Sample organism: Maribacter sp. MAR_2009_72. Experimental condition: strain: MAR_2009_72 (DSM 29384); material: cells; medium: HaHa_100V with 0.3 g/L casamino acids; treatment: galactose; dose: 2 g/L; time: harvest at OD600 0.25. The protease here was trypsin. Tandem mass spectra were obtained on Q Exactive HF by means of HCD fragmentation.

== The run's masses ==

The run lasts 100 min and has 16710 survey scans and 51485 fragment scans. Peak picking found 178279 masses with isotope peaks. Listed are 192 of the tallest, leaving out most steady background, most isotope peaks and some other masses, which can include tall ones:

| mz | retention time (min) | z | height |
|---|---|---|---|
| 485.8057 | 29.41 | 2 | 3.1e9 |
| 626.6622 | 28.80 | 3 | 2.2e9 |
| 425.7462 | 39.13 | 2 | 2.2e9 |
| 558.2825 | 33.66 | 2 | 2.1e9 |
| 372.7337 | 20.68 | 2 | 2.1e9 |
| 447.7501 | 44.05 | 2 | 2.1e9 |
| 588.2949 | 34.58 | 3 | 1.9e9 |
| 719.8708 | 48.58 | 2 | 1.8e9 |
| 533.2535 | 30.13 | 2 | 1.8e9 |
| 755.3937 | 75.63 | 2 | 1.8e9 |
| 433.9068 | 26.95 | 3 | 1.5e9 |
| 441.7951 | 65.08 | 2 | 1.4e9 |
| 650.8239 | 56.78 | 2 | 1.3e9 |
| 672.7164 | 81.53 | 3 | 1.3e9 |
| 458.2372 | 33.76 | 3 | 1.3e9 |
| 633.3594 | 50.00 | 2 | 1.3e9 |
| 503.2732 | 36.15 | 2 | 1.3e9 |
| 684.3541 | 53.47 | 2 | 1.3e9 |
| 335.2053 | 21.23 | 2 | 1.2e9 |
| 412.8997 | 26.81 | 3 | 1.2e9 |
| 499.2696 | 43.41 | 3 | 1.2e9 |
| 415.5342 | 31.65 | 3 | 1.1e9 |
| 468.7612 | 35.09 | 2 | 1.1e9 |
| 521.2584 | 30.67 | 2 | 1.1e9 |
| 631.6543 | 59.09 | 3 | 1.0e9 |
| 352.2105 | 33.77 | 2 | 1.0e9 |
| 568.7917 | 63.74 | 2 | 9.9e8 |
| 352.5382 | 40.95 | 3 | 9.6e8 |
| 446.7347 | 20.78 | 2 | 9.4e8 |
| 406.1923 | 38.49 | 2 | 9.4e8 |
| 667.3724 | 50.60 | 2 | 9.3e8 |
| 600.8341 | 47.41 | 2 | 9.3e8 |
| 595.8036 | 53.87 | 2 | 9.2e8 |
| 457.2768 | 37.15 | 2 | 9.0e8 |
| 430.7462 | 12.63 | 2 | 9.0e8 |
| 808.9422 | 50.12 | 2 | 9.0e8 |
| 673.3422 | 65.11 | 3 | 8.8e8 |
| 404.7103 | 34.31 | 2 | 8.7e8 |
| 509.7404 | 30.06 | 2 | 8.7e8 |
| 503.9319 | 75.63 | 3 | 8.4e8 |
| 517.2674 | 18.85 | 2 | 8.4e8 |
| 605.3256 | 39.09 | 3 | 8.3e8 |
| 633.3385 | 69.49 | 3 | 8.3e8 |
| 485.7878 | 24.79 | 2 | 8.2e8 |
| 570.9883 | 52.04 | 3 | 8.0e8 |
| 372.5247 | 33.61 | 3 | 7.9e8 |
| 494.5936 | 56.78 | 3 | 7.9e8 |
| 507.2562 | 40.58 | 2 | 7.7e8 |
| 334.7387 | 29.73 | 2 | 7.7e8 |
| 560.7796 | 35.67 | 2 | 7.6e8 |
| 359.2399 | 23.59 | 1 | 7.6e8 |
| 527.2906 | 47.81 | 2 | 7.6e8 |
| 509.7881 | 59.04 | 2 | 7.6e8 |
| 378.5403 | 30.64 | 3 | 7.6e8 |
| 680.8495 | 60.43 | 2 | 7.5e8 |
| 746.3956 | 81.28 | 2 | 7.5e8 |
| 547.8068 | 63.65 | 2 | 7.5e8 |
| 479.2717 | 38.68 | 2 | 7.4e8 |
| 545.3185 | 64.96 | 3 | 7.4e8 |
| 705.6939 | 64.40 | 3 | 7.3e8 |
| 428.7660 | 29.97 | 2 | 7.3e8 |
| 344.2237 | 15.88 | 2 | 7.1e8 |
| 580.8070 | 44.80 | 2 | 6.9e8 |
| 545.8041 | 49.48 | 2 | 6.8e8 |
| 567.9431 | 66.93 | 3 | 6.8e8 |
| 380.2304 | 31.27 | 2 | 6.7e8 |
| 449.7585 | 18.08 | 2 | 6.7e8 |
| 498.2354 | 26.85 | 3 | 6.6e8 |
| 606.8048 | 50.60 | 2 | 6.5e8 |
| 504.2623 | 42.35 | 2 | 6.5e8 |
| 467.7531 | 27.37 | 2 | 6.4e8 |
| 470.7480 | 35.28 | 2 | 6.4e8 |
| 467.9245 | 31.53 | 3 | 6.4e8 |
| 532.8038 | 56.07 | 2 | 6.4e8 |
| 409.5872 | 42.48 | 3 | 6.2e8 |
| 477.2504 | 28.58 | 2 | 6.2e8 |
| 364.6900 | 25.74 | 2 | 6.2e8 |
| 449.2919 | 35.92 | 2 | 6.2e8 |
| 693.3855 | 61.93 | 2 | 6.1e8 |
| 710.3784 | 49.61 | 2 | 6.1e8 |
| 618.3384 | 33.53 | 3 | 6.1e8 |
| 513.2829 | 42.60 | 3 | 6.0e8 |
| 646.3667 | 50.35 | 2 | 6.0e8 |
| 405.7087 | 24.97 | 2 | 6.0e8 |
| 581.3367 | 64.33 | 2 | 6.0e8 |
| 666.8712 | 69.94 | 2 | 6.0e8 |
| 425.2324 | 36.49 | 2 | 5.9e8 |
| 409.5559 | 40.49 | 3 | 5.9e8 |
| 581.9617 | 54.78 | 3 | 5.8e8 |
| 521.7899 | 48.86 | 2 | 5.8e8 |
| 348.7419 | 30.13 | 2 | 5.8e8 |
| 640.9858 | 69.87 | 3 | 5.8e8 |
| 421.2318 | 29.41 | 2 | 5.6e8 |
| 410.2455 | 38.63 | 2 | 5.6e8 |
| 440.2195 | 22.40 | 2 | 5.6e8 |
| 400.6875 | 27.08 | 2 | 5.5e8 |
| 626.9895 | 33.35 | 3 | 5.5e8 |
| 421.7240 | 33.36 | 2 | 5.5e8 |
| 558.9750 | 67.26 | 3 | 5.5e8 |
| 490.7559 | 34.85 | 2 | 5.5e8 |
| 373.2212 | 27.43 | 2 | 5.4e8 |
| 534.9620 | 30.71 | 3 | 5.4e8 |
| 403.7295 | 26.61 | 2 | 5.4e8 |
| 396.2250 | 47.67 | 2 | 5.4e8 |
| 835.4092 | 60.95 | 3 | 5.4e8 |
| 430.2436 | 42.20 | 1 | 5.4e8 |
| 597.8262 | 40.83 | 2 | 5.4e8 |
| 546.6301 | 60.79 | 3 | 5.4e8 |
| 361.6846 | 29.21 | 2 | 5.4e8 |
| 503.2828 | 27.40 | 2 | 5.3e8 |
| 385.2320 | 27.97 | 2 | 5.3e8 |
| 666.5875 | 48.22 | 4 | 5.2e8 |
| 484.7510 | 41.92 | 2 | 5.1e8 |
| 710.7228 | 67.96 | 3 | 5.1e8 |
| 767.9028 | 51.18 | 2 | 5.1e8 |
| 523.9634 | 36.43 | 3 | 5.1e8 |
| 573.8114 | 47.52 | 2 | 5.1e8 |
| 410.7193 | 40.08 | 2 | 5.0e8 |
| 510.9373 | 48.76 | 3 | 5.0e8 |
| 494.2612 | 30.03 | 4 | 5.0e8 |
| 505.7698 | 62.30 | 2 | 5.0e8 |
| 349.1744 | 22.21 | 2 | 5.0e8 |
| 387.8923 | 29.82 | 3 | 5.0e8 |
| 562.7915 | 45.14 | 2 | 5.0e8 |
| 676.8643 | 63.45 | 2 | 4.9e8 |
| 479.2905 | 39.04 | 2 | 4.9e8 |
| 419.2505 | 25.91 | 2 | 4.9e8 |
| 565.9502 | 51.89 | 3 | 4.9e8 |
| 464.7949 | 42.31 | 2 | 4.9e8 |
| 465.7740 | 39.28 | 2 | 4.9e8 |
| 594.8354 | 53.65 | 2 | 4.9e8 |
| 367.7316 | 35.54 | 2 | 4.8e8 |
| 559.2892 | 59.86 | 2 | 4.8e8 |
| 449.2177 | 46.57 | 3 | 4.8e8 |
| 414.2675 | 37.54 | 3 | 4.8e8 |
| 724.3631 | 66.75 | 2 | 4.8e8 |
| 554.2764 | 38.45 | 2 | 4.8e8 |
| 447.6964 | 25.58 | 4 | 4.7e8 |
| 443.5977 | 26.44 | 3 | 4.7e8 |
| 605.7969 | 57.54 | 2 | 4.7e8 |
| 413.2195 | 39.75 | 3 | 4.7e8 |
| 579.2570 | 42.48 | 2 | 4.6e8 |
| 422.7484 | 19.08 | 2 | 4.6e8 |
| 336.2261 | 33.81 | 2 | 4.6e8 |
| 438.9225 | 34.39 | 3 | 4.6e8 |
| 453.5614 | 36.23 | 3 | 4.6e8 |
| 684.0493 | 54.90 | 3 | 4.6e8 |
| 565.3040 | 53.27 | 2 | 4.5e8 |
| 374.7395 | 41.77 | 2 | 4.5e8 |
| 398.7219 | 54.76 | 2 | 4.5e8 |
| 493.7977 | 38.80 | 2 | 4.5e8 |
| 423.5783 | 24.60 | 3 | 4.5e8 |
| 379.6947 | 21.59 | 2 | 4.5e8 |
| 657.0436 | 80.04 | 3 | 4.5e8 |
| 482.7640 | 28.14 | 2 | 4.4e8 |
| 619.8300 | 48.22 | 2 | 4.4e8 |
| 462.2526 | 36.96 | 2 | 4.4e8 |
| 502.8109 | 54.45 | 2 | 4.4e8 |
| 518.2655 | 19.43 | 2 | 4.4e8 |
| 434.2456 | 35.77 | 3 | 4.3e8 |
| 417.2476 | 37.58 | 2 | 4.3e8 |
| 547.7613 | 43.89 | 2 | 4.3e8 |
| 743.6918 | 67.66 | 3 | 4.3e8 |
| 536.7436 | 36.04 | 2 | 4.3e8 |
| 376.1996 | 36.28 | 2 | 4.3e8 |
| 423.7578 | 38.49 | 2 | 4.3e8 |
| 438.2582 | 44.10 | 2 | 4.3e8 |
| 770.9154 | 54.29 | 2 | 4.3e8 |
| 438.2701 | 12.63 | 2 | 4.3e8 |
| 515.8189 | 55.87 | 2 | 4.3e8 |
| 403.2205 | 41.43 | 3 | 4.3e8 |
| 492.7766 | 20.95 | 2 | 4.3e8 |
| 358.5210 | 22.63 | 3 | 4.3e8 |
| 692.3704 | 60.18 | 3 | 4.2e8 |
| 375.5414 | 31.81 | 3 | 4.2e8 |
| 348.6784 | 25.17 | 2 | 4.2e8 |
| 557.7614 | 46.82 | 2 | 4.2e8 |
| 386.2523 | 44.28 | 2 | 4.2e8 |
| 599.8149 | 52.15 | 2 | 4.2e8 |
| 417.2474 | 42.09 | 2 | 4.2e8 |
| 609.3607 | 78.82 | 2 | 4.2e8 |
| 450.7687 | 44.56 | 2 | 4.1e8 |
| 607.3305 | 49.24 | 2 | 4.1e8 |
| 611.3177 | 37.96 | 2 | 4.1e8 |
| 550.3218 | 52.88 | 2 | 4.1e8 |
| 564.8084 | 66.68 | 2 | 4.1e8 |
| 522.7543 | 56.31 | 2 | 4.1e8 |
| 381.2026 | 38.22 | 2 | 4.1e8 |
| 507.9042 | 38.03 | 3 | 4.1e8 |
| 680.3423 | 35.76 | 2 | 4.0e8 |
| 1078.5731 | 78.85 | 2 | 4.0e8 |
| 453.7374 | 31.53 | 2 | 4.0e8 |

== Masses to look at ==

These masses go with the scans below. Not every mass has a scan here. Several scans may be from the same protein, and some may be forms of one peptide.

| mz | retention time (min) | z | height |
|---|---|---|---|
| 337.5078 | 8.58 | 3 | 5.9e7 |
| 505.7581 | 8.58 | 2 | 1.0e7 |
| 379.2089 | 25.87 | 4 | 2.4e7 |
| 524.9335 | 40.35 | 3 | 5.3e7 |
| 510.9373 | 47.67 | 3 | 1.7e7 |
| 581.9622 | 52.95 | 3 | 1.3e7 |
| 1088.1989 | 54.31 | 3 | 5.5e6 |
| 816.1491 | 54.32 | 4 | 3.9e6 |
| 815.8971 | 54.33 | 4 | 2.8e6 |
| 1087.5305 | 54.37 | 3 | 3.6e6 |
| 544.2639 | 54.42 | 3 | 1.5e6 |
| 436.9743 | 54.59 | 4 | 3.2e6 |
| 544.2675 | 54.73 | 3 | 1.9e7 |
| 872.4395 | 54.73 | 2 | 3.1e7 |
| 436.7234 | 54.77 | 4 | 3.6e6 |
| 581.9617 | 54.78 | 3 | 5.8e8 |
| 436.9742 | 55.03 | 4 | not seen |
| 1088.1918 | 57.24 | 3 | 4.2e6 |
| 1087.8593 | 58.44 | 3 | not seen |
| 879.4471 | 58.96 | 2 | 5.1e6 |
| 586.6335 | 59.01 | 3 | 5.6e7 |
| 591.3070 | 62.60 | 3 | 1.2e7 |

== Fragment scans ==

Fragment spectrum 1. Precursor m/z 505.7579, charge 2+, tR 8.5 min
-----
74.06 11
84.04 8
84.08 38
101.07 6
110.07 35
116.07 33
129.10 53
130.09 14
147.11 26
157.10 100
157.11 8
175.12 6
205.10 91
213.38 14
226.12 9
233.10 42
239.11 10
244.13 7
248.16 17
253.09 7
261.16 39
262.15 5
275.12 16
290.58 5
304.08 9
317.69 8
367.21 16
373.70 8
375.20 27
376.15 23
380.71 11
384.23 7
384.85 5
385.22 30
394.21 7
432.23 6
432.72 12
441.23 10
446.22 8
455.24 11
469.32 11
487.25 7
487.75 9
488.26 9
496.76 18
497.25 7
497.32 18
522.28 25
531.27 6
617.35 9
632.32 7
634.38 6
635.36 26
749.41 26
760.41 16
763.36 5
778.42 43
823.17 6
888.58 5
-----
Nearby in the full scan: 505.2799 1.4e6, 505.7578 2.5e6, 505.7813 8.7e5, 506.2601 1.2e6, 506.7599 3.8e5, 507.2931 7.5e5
Peptide matches:
  TME(me)IHHTK: 90%
Protein: Superoxide dismutase (SAMN05192545_3574, A0ABY0UYB9, Maribacter dokdonensis)
Annotated peaks: 147.11 is y1 +K, 248.16 is y2 +T, 385.22 is y3 +H, 522.28 is y4 +H, 635.36 is y5 +I, 778.42 is y6 +E(me), 455.24 is y7++ +M, 233.10 is b2 +TM, 376.15 is b3 +E(me), 763.36 is b6 +IHH, 129.10 is y1-H2O, 130.09 is y1-NH3, 367.21 is y3-H2O, 617.35 is y5-H2O, 760.41 is y6-H2O, 380.71 is y6-H2O++, 446.22 is y7-H2O++, 74.06 is a1, 205.10 is a2, 496.76 is precursor-H2O++, 497.25 is precursor-NH3++, 239.11 is internal-HT, 275.12 is internal-HH, 394.21 is internal-E(me)IH, 531.27 is internal-E(me)IHH, 84.08 is K-NH3 immonium, 110.07 is H immonium

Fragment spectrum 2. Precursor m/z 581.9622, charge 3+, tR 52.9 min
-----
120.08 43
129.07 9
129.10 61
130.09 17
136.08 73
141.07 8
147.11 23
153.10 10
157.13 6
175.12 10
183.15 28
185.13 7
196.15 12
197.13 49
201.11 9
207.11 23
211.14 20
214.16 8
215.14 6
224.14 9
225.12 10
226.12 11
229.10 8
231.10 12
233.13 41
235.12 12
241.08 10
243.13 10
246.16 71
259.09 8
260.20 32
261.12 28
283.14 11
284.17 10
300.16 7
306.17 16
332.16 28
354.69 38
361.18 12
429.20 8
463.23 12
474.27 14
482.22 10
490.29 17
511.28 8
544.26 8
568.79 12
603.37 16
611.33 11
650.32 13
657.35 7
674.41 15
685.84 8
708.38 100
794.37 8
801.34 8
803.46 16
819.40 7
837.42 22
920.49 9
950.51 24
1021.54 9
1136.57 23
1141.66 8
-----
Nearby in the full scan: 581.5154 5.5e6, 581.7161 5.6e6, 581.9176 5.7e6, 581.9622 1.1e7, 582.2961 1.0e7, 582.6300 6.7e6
Peptide matches:
  LPYAYDALEPHIDAR: 99%
Protein: Superoxide dismutase (SAMN05192545_3574, A0ABY0UYB9, Maribacter dokdonensis)
Annotated peaks: 175.12 is y1 +R, 246.16 is y2 +A, 361.18 is y3 +D, 474.27 is y4 +I, 611.33 is y5 +H, 306.17 is y5++, 708.38 is y6 +P, 354.69 is y6++, 837.42 is y7 +E, 950.51 is y8 +L, 1021.54 is y9 +A, 511.28 is y9++, 1136.57 is y10 +D, 568.79 is y10++, 650.32 is y11++ +Y, 685.84 is y12++ +A, 544.26 is y14+++ +PY, 211.14 is b2 +LP, 794.37 is b7, 819.40 is y7-H2O, 183.15 is a2, 157.13 is internal-AL-CO, 185.13 is internal-AL, 215.14 is internal-LE-CO, 225.12 is internal-LE-H2O, 233.13 is internal-PY-CO, 243.13 is internal-LE, 261.12 is internal-PY, 300.16 is internal-DAL, 332.16 is internal-PYA, 429.20 is internal-DALE, 463.23 is internal-PHID, 136.08 is Y immonium

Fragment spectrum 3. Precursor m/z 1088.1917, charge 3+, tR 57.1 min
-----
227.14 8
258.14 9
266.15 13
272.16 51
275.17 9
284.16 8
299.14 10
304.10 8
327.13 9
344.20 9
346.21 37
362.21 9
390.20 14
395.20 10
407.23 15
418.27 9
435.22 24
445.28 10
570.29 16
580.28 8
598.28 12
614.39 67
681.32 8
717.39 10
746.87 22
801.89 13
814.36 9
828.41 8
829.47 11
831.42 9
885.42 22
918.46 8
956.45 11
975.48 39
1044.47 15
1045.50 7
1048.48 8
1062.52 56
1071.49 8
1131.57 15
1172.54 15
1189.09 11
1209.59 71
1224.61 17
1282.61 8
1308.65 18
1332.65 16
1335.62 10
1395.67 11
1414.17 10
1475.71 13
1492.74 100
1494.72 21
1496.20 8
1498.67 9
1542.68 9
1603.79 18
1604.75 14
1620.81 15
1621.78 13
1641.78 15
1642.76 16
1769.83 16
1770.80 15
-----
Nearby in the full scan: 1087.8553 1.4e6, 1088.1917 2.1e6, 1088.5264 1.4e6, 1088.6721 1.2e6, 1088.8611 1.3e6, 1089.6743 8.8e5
Peptide matches:
  TGIYYTDAN(deam)GEDKLVQPSVFSGSNSNAVAQK at M+1: 90%
Annotated peaks: 275.17 is y2 +QK, 346.21 is y3 +A, 445.28 is y4 +V, 717.39 is y7 +SNA, 831.42 is y8 +N, 918.46 is y9 +S, 975.48 is y10 +G, 1062.52 is y11 +S, 1209.59 is y12 +F, 1308.65 is y13 +V, 1395.67 is y14 +S, 1492.74 is y15 +P, 746.87 is y15++, 1620.81 is y16 +Q, 1131.57 is y22++, 1189.09 is y23++ +N(deam), 1224.61 is y24++ +A, 1332.65 is y26++ +TD, 1414.17 is y27++ +Y, 272.16 is b3 +TGI, 435.22 is b4 +Y, 598.28 is b5 +Y, 814.36 is b7 +TD, 1542.68 is b14, 1641.78 is b15 +V, 1769.83 is b16 +Q, 885.42 is b16++, 1172.54 is b22++, 258.14 is y2-NH3, 1045.50 is y11-NH3, 1475.71 is y15-NH3, 1603.79 is y16-NH3, 801.89 is y16-H2O++, 580.28 is b5-H2O, 681.32 is b6-H2O, 407.23 is a4, 570.29 is a5, 266.15 is internal-PSV-H2O, 284.16 is internal-PSV, 299.14 is internal-YY-CO, 327.13 is internal-YY

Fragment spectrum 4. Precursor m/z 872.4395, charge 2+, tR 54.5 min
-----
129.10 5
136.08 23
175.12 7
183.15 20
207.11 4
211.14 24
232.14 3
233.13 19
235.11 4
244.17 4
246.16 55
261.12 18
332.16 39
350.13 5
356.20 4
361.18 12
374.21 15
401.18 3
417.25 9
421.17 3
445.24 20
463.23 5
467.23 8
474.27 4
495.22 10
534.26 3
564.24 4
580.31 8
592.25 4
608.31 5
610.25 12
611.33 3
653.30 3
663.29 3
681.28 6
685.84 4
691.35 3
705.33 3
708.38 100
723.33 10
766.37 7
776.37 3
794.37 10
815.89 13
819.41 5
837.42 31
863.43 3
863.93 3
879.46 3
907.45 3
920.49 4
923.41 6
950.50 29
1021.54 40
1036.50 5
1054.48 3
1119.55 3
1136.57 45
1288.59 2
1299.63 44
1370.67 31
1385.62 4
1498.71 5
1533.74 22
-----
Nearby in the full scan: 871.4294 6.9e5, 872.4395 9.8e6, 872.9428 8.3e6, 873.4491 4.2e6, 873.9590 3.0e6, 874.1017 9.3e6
The same neutral mass as scan 2, at another charge, but 2 min later. The peaks in common include that scan's y4, y5, y6, y7, y8, y9, y10 and y12++.
Peptide matches:
  LPYAYDALEPHIDAR: 99%
Protein: Superoxide dismutase (SAMN05192545_3574, A0ABY0UYB9, Maribacter dokdonensis)
Annotated peaks: 175.12 is y1 +R, 246.16 is y2 +A, 361.18 is y3 +D, 474.27 is y4 +I, 611.33 is y5 +H, 708.38 is y6 +P, 837.42 is y7 +E, 950.50 is y8 +L, 1021.54 is y9 +A, 1136.57 is y10 +D, 1299.63 is y11 +Y, 1370.67 is y12 +A, 685.84 is y12++, 1533.74 is y13 +Y, 815.89 is y14++ +P, 211.14 is b2 +LP, 374.21 is b3 +Y, 445.24 is b4 +A, 608.31 is b5 +Y, 723.33 is b6 +D, 794.37 is b7 +A, 907.45 is b8 +L, 1036.50 is b9 +E, 1498.71 is b13, 691.35 is y6-NH3, 819.41 is y7-H2O, 1119.55 is y10-NH3, 356.20 is b3-H2O, 183.15 is a2, 417.25 is a4, 580.31 is a5, 766.37 is a7, 879.46 is a8, 863.43 is precursor-H2O++, 863.93 is precursor-NH3++, 207.11 is internal-YA-CO, 233.13 is internal-PY-CO, 235.11 is internal-YA, 261.12 is internal-PY, 332.16 is internal-PYA, 350.13 is internal-AYD, 421.17 is internal-AYDA, 495.22 is internal-PYAY, 610.25 is internal-PYAYD, 681.28 is internal-PYAYDA, 136.08 is Y immonium

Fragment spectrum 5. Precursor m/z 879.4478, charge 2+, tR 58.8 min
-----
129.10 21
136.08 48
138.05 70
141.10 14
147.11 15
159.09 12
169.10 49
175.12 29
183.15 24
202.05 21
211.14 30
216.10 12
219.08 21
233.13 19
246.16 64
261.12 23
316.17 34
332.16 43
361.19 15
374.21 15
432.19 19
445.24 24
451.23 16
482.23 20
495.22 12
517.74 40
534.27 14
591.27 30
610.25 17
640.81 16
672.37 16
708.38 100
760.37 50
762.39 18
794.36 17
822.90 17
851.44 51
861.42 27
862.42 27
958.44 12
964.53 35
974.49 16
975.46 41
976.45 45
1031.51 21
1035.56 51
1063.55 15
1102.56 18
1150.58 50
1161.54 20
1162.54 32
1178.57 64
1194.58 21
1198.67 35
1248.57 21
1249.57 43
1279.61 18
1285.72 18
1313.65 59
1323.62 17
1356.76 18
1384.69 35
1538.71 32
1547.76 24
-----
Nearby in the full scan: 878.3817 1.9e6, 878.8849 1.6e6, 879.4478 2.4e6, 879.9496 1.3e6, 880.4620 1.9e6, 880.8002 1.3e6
Relative to scan 2, this peptide measures about 14.02 Da heavier. Shared peaks include that scan's b2, b7, y1, y2, y3 and y6. Shifted by that mass: scan 2's y7 to 851.44, y8 to 964.53, y9 to 1035.56, y10 to 1150.58.
Peptide matches:
  LPYAYDALE(me)PHIDAR: 90%
Protein: Superoxide dismutase (SAMN05192545_3574, A0ABY0UYB9, Maribacter dokdonensis)
Annotated peaks: 175.12 is y1 +R, 246.16 is y2 +A, 361.19 is y3 +D, 708.38 is y6 +PHI, 851.44 is y7 +E(me), 964.53 is y8 +L, 1035.56 is y9 +A, 1150.58 is y10 +D, 1313.65 is y11 +Y, 1384.69 is y12 +A, 1547.76 is y13 +Y, 822.90 is y14++ +P, 211.14 is b2 +LP, 374.21 is b3 +Y, 445.24 is b4 +A, 794.36 is b7 +YDA, 183.15 is a2, 332.16 is internal-PYA, 495.22 is internal-PYAY, 534.27 is internal-PHIDA, 610.25 is internal-PYAYD, 136.08 is Y immonium

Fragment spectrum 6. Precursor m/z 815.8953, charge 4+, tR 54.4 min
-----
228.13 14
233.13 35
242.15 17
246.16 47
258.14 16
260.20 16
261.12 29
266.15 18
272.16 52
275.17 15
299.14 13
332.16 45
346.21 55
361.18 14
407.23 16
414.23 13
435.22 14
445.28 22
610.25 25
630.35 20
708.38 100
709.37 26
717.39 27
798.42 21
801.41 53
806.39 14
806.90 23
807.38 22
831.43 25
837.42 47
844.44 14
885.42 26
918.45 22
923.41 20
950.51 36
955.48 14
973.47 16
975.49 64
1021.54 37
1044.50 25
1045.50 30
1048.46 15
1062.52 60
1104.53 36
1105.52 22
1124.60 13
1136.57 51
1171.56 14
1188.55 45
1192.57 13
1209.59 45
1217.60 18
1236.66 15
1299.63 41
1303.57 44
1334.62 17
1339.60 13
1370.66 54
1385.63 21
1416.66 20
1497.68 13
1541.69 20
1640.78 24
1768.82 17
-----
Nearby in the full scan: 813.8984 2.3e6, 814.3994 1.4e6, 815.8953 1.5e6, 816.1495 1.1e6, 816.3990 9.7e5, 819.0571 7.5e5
Peptide matches:
  TGIYYTDANGEDKLVQPSVFSGSNSNAVAQK: 99%
Annotated peaks: 275.17 is y2 +QK, 346.21 is y3 +A, 445.28 is y4 +V, 630.35 is y6 +NA, 717.39 is y7 +S, 831.43 is y8 +N, 918.45 is y9 +S, 975.49 is y10 +G, 1062.52 is y11 +S, 1209.59 is y12 +F, 272.16 is b3 +TGI, 435.22 is b4 +Y, 1541.69 is b14, 1640.78 is b15 +V, 1768.82 is b16 +Q, 258.14 is y2-NH3, 1044.50 is y11-H2O, 1045.50 is y11-NH3, 1192.57 is y12-NH3, 407.23 is a4, 242.15 is internal-AVA

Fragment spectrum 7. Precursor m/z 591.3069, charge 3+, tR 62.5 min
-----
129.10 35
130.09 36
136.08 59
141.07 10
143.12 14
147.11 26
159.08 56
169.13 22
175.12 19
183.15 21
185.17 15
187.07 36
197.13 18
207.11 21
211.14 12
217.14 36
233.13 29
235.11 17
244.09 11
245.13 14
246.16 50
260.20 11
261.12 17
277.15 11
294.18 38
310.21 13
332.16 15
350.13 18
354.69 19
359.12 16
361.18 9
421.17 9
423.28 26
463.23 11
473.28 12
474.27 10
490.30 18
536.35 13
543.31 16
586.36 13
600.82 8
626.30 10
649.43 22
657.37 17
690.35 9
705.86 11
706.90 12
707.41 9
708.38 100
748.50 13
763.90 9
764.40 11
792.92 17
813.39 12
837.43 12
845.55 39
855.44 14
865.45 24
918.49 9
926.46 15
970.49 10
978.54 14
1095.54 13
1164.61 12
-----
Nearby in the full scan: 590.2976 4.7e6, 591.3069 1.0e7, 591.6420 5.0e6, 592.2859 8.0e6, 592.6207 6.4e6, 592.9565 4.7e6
Peptide matches: unidentified

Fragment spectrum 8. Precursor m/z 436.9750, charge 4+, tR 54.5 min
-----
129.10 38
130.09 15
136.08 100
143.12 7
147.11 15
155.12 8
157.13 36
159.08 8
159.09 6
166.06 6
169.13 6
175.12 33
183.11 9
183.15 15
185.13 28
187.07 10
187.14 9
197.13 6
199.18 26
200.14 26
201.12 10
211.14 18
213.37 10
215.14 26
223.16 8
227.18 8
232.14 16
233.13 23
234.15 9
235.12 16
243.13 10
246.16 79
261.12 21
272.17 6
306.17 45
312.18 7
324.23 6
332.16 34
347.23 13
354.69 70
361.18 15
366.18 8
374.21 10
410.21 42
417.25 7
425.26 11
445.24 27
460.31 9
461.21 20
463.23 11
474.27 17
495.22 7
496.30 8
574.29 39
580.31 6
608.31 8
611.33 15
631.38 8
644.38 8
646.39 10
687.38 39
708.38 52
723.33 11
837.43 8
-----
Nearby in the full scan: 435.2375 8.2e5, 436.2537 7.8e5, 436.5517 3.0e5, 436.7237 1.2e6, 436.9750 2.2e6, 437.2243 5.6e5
Peptide matches:
  LPYAYDALEPHIDAR at M+1: 99%
Protein: Superoxide dismutase (SAMN05192545_3574, A0ABY0UYB9, Maribacter dokdonensis)
Annotated peaks: 175.12 is y1 +R, 246.16 is y2 +A, 361.18 is y3 +D, 474.27 is y4 +I, 611.33 is y5 +H, 306.17 is y5++, 708.38 is y6 +P, 354.69 is y6++, 837.43 is y7 +E, 211.14 is b2 +LP, 374.21 is b3 +Y, 445.24 is b4 +A, 608.31 is b5 +Y, 723.33 is b6 +D, 410.21 is y7-H2O++, 183.15 is a2, 417.25 is a4, 580.31 is a5, 157.13 is internal-AL-CO, 159.08 is internal-DA-CO, 185.13 is internal-AL, 187.07 is internal-DA, 215.14 is internal-LE-CO, 233.13 is internal-PY-CO, 235.12 is internal-PH, 243.13 is internal-LE, 261.12 is internal-PY, 332.16 is internal-PYA, 366.18 is internal-HID, 463.23 is internal-PHID, 495.22 is internal-PYAY, 136.08 is Y immonium

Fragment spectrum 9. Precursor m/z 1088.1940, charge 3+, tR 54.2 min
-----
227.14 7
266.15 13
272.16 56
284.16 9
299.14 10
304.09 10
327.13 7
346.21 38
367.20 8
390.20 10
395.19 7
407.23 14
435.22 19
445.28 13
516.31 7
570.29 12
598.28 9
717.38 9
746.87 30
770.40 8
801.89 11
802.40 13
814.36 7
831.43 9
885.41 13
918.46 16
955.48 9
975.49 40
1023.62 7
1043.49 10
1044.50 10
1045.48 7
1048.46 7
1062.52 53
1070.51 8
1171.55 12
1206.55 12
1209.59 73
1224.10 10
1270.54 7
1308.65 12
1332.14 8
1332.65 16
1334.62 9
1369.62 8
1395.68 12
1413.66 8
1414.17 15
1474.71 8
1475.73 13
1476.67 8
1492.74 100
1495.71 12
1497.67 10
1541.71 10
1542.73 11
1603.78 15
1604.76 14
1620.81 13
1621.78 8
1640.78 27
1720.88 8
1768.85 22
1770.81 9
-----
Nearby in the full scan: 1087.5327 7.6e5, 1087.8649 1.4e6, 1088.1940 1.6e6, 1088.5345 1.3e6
Peptide matches:
  TGIYYTDANGEDKLVQPSVFSGSNSNAVAQK at M+2: 85%
  TGIYYTDANGEDKLVQ(deam)PSVFSGSNSNAVAQK at M+1: 10%
A deamidated peptide is hard to tell from a heavier isotope of the unmodified one.
Annotated peaks for the leading candidate: 346.21 is y3 +AQK, 445.28 is y4 +V, 516.31 is y5 +A, 717.38 is y7 +SN, 831.43 is y8 +N, 918.46 is y9 +S, 975.49 is y10 +G, 1062.52 is y11 +S, 1209.59 is y12 +F, 1308.65 is y13 +V, 1395.68 is y14 +S, 1492.74 is y15 +P, 746.87 is y15++, 1620.81 is y16 +Q, 1224.10 is y24++, 1332.14 is y26++ +TD, 1413.66 is y27++ +Y, 272.16 is b3 +TGI, 435.22 is b4 +Y, 598.28 is b5 +Y, 814.36 is b7 +TD, 885.41 is b8 +A, 1541.71 is b14, 1640.78 is b15 +V, 1768.85 is b16 +Q, 1044.50 is y11-H2O, 1045.48 is y11-NH3, 1474.71 is y15-H2O, 1475.73 is y15-NH3, 1603.78 is y16-NH3, 801.89 is y16-H2O++, 802.40 is y16-NH3++, 1542.73 is y29-H2O++, 1206.55 is b23-H2O++, 407.23 is a4, 570.29 is a5, 266.15 is internal-PSV-H2O, 284.16 is internal-PSV, 299.14 is internal-YY-CO, 327.13 is internal-YY, 1414.17 is y27++ 13C

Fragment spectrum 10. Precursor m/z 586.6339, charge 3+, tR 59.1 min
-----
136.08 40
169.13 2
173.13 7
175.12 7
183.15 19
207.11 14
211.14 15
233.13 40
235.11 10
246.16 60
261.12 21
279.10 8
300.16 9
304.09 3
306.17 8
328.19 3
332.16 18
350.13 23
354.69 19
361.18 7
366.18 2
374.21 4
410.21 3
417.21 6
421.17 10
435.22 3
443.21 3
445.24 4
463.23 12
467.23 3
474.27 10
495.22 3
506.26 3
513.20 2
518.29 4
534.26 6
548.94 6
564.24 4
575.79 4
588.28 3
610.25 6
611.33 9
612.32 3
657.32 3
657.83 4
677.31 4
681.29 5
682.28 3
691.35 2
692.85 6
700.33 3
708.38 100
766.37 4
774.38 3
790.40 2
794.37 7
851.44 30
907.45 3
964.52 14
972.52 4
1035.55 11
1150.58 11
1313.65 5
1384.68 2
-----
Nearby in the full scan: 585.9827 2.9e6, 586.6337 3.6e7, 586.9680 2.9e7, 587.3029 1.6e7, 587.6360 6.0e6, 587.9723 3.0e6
Same neutral mass as scan 5, in a different charge state and at about the same time. Recurring here: that scan's y3, y6, y7, y8, y9, y10, y11 and y12.
Peptide matches:
  LPYAYDALE(me)PHIDAR: 90%
Protein: Superoxide dismutase (SAMN05192545_3574, A0ABY0UYB9, Maribacter dokdonensis)
Annotated peaks: 175.12 is y1 +R, 246.16 is y2 +A, 361.18 is y3 +D, 474.27 is y4 +I, 306.17 is y5++ +H, 708.38 is y6 +P, 354.69 is y6++, 851.44 is y7 +E(me), 964.52 is y8 +L, 1035.55 is y9 +A, 518.29 is y9++, 1150.58 is y10 +D, 575.79 is y10++, 1313.65 is y11 +Y, 657.32 is y11++, 1384.68 is y12 +A, 692.85 is y12++, 774.38 is y13++ +Y, 548.94 is y14+++ +P, 211.14 is b2 +LP, 374.21 is b3 +Y, 445.24 is b4 +A, 794.37 is b7 +YDA, 907.45 is b8 +L, 691.35 is y6-NH3, 417.21 is y7-H2O++, 183.15 is a2, 233.13 is internal-PY-CO, 261.12 is internal-PY, 279.10 is internal-YD, 300.16 is internal-DAL, 328.19 is internal-ALE(me), 332.16 is internal-PYA, 350.13 is internal-AYD, 366.18 is internal-HID, 421.17 is internal-AYDA, 443.21 is internal-DALE(me), 463.23 is internal-PHID, 495.22 is internal-PYAY, 513.20 is internal-YAYD, 610.25 is internal-PYAYD, 681.29 is internal-PYAYDA, 136.08 is Y immonium, 657.83 is y11++ 13C

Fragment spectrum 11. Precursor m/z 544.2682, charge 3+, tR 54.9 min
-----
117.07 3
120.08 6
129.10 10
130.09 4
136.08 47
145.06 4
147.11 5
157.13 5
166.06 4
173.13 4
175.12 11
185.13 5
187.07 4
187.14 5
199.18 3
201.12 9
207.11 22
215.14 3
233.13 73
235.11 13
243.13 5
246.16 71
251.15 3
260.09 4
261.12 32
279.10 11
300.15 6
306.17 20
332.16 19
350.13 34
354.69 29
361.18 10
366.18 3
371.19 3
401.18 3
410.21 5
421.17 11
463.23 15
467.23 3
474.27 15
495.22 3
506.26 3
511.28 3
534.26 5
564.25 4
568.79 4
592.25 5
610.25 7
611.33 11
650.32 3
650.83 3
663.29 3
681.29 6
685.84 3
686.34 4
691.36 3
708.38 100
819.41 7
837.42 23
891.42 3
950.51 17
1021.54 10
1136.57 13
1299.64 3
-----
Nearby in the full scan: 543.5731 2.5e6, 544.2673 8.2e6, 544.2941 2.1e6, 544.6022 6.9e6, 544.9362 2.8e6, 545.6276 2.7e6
Against scan 4, this peptide measures about 113.08 Da lighter. The two peak together, so the shorter may have broken off the longer in the ion source. The peaks in common include that scan's y5, y6, y7, y8, y9, y10, y11 and y12++. Moved by the same mass: scan 4's b3 to 261.12 (b2 here), b4 to 332.16 (b3 here), b5 to 495.22 (b4 here), b6 to 610.25 (b5 here), b7 to 681.29 (b6 here).
Peptide matches:
  PYAYDALEPHIDAR: 99%
Protein: Superoxide dismutase (SAMN05192545_3574, A0ABY0UYB9, Maribacter dokdonensis)
Annotated peaks: 175.12 is y1 +R, 246.16 is y2 +A, 361.18 is y3 +D, 474.27 is y4 +I, 611.33 is y5 +H, 306.17 is y5++, 708.38 is y6 +P, 354.69 is y6++, 837.42 is y7 +E, 950.51 is y8 +L, 1021.54 is y9 +A, 511.28 is y9++, 1136.57 is y10 +D, 568.79 is y10++, 1299.64 is y11 +Y, 650.32 is y11++, 685.84 is y12++ +A, 261.12 is b2 +PY, 332.16 is b3 +A, 495.22 is b4 +Y, 610.25 is b5 +D, 681.29 is b6 +A, 691.36 is y6-NH3, 819.41 is y7-H2O, 410.21 is y7-H2O++, 233.13 is a2, 467.23 is a4, 157.13 is internal-AL-CO, 185.13 is internal-AL, 187.07 is internal-DA, 215.14 is internal-LE-CO, 243.13 is internal-LE, 251.15 is internal-HI, 279.10 is internal-YD, 300.15 is internal-DAL, 350.13 is internal-AYD, 366.18 is internal-HID, 421.17 is internal-AYDA, 463.23 is internal-PHID, 136.08 is Y immonium, 650.83 is y11++ 13C

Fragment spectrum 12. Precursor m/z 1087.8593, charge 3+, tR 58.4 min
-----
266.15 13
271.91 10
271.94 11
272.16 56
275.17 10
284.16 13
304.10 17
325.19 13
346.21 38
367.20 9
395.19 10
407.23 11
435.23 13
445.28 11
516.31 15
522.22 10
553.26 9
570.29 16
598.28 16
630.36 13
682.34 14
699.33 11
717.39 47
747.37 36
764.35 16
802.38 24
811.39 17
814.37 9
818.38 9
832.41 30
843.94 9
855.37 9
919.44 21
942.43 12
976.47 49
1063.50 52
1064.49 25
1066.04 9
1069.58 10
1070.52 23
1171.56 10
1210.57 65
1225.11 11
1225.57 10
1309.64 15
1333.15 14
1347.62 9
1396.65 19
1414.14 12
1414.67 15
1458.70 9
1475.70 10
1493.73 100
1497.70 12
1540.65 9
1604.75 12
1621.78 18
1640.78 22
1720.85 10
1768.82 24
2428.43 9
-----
Compared with scan 6, this peptide measures about 1.00 Da heavier. Shared peaks include scan 6's b4, b15, b16, y2, y3, y4, y6 and y7. Moved by the same mass: scan 6's y8 to 832.41, y9 to 919.44, y11 to 1063.50, y12 to 1210.57.
Peptide matches:
  TGIYYTDANGEDKLVQPSVFSGSN(deam)SNAVAQK: 99%
Annotated peaks: 275.17 is y2 +QK, 346.21 is y3 +A, 445.28 is y4 +V, 516.31 is y5 +A, 630.36 is y6 +N, 717.39 is y7 +S, 832.41 is y8 +N(deam), 919.44 is y9 +S, 976.47 is y10 +G, 1063.50 is y11 +S, 1210.57 is y12 +F, 1309.64 is y13 +V, 1396.65 is y14 +S, 1493.73 is y15 +P, 747.37 is y15++, 1621.78 is y16 +Q, 811.39 is y16++, 1720.85 is y17 +V, 272.16 is b3 +TGI, 435.23 is b4 +Y, 598.28 is b5 +Y, 699.33 is b6 +T, 814.37 is b7 +D, 1640.78 is b15, 1768.82 is b16 +Q, 1475.70 is y15-H2O, 1604.75 is y16-NH3, 802.38 is y16-H2O++, 407.23 is a4, 570.29 is a5, 266.15 is internal-PSV-H2O, 284.16 is internal-PSV, 325.19 is internal-VQP

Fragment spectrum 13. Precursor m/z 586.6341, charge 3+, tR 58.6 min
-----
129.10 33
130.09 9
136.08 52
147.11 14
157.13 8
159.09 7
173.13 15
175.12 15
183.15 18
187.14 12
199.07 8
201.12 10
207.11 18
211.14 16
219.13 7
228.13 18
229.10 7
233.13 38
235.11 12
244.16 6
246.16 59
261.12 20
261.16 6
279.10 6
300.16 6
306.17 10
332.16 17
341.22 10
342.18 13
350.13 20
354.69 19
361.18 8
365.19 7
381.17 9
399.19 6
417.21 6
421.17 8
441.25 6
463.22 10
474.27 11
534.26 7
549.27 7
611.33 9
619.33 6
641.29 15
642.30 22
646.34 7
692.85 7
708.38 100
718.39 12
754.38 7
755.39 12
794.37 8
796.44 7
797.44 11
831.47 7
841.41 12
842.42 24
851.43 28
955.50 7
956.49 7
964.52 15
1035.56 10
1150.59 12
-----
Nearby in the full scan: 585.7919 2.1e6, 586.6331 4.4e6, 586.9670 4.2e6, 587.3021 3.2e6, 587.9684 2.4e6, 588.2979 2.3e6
The same neutral mass as scan 5, in a different charge state and at about the same time. Recurring here: that scan's y1, y2, y3, y6, y7, y8, y9 and y10.
Peptide matches:
  LPYAYDALE(me)PHIDAR: 90%
Protein: Superoxide dismutase (SAMN05192545_3574, A0ABY0UYB9, Maribacter dokdonensis)
Annotated peaks: 175.12 is y1 +R, 246.16 is y2 +A, 361.18 is y3 +D, 474.27 is y4 +I, 611.33 is y5 +H, 306.17 is y5++, 708.38 is y6 +P, 354.69 is y6++, 851.43 is y7 +E(me), 964.52 is y8 +L, 1035.56 is y9 +A, 1150.59 is y10 +D, 692.85 is y12++ +AY, 211.14 is b2 +LP, 794.37 is b7, 417.21 is y7-H2O++, 183.15 is a2, 233.13 is internal-PY-CO, 261.12 is internal-PY, 279.10 is internal-YD, 300.16 is internal-DAL, 332.16 is internal-PYA, 350.13 is internal-AYD, 421.17 is internal-AYDA, 463.22 is internal-YDAL, 136.08 is Y immonium

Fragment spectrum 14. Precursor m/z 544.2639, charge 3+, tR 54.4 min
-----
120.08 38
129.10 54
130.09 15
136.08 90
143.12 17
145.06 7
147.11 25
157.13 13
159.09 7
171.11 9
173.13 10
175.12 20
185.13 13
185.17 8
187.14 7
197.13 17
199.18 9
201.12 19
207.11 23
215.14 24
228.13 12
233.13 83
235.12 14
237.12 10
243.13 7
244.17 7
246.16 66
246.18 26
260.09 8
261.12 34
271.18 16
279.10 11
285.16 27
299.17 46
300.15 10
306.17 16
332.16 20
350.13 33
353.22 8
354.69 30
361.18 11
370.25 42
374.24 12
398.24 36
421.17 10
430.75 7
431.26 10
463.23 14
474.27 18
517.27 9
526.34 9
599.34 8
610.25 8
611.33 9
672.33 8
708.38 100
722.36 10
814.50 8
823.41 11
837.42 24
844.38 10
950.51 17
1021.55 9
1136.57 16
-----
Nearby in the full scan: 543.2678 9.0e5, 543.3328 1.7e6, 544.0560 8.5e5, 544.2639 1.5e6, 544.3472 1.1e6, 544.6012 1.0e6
The same precursor as scan 11. Shared peaks include scan 11's y5, y5++, y6, y6++, y7, y8, y9 and y10.
Peptide matches:
  PYAYDALEPHIDAR: 99%
Protein: Superoxide dismutase (SAMN05192545_3574, A0ABY0UYB9, Maribacter dokdonensis)
Annotated peaks: 175.12 is y1 +R, 246.16 is y2 +A, 361.18 is y3 +D, 474.27 is y4 +I, 611.33 is y5 +H, 306.17 is y5++, 708.38 is y6 +P, 354.69 is y6++, 837.42 is y7 +E, 950.51 is y8 +L, 1021.55 is y9 +A, 1136.57 is y10 +D, 261.12 is b2 +PY, 332.16 is b3 +A, 610.25 is b5 +YD, 233.13 is a2, 157.13 is internal-AL-CO, 185.13 is internal-AL, 215.14 is internal-LE-CO, 243.13 is internal-LE, 279.10 is internal-YD, 300.15 is internal-DAL, 350.13 is internal-AYD, 421.17 is internal-AYDA, 463.23 is internal-PHID, 136.08 is Y immonium

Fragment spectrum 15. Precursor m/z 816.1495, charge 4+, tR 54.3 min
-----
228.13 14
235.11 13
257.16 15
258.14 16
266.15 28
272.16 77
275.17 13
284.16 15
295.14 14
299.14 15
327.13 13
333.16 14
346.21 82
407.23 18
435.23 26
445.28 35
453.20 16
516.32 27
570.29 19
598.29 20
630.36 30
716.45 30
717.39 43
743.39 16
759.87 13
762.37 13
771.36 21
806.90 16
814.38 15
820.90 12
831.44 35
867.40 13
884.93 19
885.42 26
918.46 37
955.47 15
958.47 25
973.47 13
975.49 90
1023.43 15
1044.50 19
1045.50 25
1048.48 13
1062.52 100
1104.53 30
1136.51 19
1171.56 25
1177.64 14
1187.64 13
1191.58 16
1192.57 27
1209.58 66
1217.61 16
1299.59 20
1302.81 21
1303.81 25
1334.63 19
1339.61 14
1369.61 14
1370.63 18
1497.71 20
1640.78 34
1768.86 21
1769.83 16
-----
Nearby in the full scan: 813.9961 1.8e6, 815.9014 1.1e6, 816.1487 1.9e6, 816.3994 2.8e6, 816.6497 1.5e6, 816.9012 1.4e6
Peptide matches:
  TGIYYTDANGEDKLVQPSVFSGSNSNAVAQK at M+1: 95%
Annotated peaks: 275.17 is y2 +QK, 346.21 is y3 +A, 445.28 is y4 +V, 516.32 is y5 +A, 630.36 is y6 +N, 717.39 is y7 +S, 831.44 is y8 +N, 918.46 is y9 +S, 975.49 is y10 +G, 1062.52 is y11 +S, 1209.58 is y12 +F, 272.16 is b3 +TGI, 435.23 is b4 +Y, 598.29 is b5 +Y, 814.38 is b7 +TD, 771.36 is b14++, 1640.78 is b15 +V, 820.90 is b15++, 1768.86 is b16 +Q, 884.93 is b16++, 257.16 is y2-H2O, 258.14 is y2-NH3, 958.47 is y10-NH3, 1044.50 is y11-H2O, 1045.50 is y11-NH3, 1191.58 is y12-H2O, 1192.57 is y12-NH3, 867.40 is b8-H2O, 407.23 is a4, 570.29 is a5, 228.13 is internal-VQ, 235.11 is internal-FS, 266.15 is internal-PSV-H2O, 284.16 is internal-PSV, 299.14 is internal-YY-CO, 327.13 is internal-YY

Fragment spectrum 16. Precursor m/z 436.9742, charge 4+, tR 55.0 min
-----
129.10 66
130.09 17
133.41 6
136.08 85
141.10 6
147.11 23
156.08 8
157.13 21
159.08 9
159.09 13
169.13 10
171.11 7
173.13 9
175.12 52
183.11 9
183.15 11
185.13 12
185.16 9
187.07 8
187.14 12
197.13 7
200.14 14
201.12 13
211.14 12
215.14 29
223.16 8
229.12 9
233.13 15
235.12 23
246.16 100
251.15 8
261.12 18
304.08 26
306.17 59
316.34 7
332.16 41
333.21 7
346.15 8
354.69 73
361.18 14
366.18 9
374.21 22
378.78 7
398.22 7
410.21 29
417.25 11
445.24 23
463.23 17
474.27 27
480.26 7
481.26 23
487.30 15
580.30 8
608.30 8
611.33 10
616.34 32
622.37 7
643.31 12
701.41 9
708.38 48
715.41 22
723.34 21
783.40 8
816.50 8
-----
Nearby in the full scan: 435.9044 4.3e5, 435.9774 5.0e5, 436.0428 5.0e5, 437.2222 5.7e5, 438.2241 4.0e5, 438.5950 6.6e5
Peptide matches:
  LPYAYDALEPHIDAR at M+1: 99%
Protein: Superoxide dismutase (SAMN05192545_3574, A0ABY0UYB9, Maribacter dokdonensis)
Annotated peaks: 175.12 is y1 +R, 246.16 is y2 +A, 361.18 is y3 +D, 474.27 is y4 +I, 611.33 is y5 +H, 306.17 is y5++, 708.38 is y6 +P, 354.69 is y6++, 211.14 is b2 +LP, 445.24 is b4 +YA, 608.30 is b5 +Y, 723.34 is b6 +D, 410.21 is y7-H2O++, 183.15 is a2, 417.25 is a4, 157.13 is internal-AL-CO, 159.08 is internal-DA-CO, 185.13 is internal-AL, 187.07 is internal-DA, 201.12 is internal-ID-CO, 223.16 is internal-HI-CO, 229.12 is internal-ID, 233.13 is internal-PY-CO, 235.12 is internal-PH, 251.15 is internal-HI, 261.12 is internal-PY, 332.16 is internal-PYA, 366.18 is internal-HID, 463.23 is internal-PHID, 136.08 is Y immonium

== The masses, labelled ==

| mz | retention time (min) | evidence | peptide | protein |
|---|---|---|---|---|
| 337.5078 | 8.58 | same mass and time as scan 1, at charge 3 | TME(me)IHHTK | Superoxide dismutase (A0ABY0UYB9) |
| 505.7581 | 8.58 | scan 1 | TME(me)IHHTK | Superoxide dismutase (A0ABY0UYB9) |
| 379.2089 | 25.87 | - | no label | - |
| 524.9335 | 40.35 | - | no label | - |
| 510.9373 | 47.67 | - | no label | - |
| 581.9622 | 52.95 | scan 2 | LPYAYDALEPHIDAR | Superoxide dismutase (A0ABY0UYB9) |
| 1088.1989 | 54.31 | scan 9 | TGIYYTDANGEDKLVQPSVFSGSNSNAVAQK at M+2 | - |
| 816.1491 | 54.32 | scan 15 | TGIYYTDANGEDKLVQPSVFSGSNSNAVAQK at M+1 | - |
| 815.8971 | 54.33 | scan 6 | TGIYYTDANGEDKLVQPSVFSGSNSNAVAQK | - |
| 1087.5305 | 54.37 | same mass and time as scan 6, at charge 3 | TGIYYTDANGEDKLVQPSVFSGSNSNAVAQK | - |
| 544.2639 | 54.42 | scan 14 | PYAYDALEPHIDAR | Superoxide dismutase (A0ABY0UYB9) |
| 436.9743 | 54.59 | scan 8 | LPYAYDALEPHIDAR at M+1 | Superoxide dismutase (A0ABY0UYB9) |
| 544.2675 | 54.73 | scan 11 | PYAYDALEPHIDAR | Superoxide dismutase (A0ABY0UYB9) |
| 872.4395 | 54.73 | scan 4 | LPYAYDALEPHIDAR | Superoxide dismutase (A0ABY0UYB9) |
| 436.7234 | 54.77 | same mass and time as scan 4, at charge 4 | LPYAYDALEPHIDAR | Superoxide dismutase (A0ABY0UYB9) |
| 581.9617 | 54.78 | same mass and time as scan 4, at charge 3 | LPYAYDALEPHIDAR | Superoxide dismutase (A0ABY0UYB9) |
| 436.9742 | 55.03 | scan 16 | LPYAYDALEPHIDAR at M+1 | Superoxide dismutase (A0ABY0UYB9) |
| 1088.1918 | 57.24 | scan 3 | TGIYYTDAN(deam)GEDKLVQPSVFSGSNSNAVAQK at M+1 | - |
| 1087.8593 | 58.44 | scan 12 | TGIYYTDANGEDKLVQPSVFSGSN(deam)SNAVAQK | - |
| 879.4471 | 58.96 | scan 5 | LPYAYDALE(me)PHIDAR | Superoxide dismutase (A0ABY0UYB9) |
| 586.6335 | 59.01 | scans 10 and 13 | LPYAYDALE(me)PHIDAR | Superoxide dismutase (A0ABY0UYB9) |
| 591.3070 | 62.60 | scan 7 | no label | - |

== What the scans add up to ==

- Scans 1, 2, 4, 5, 8, 10, 11, 13, 14 and 16: 3 peptides of Superoxide dismutase (SAMN05192545_3574, A0ABY0UYB9, Maribacter dokdonensis). These scans cover residues 8-30 of its 202 residues.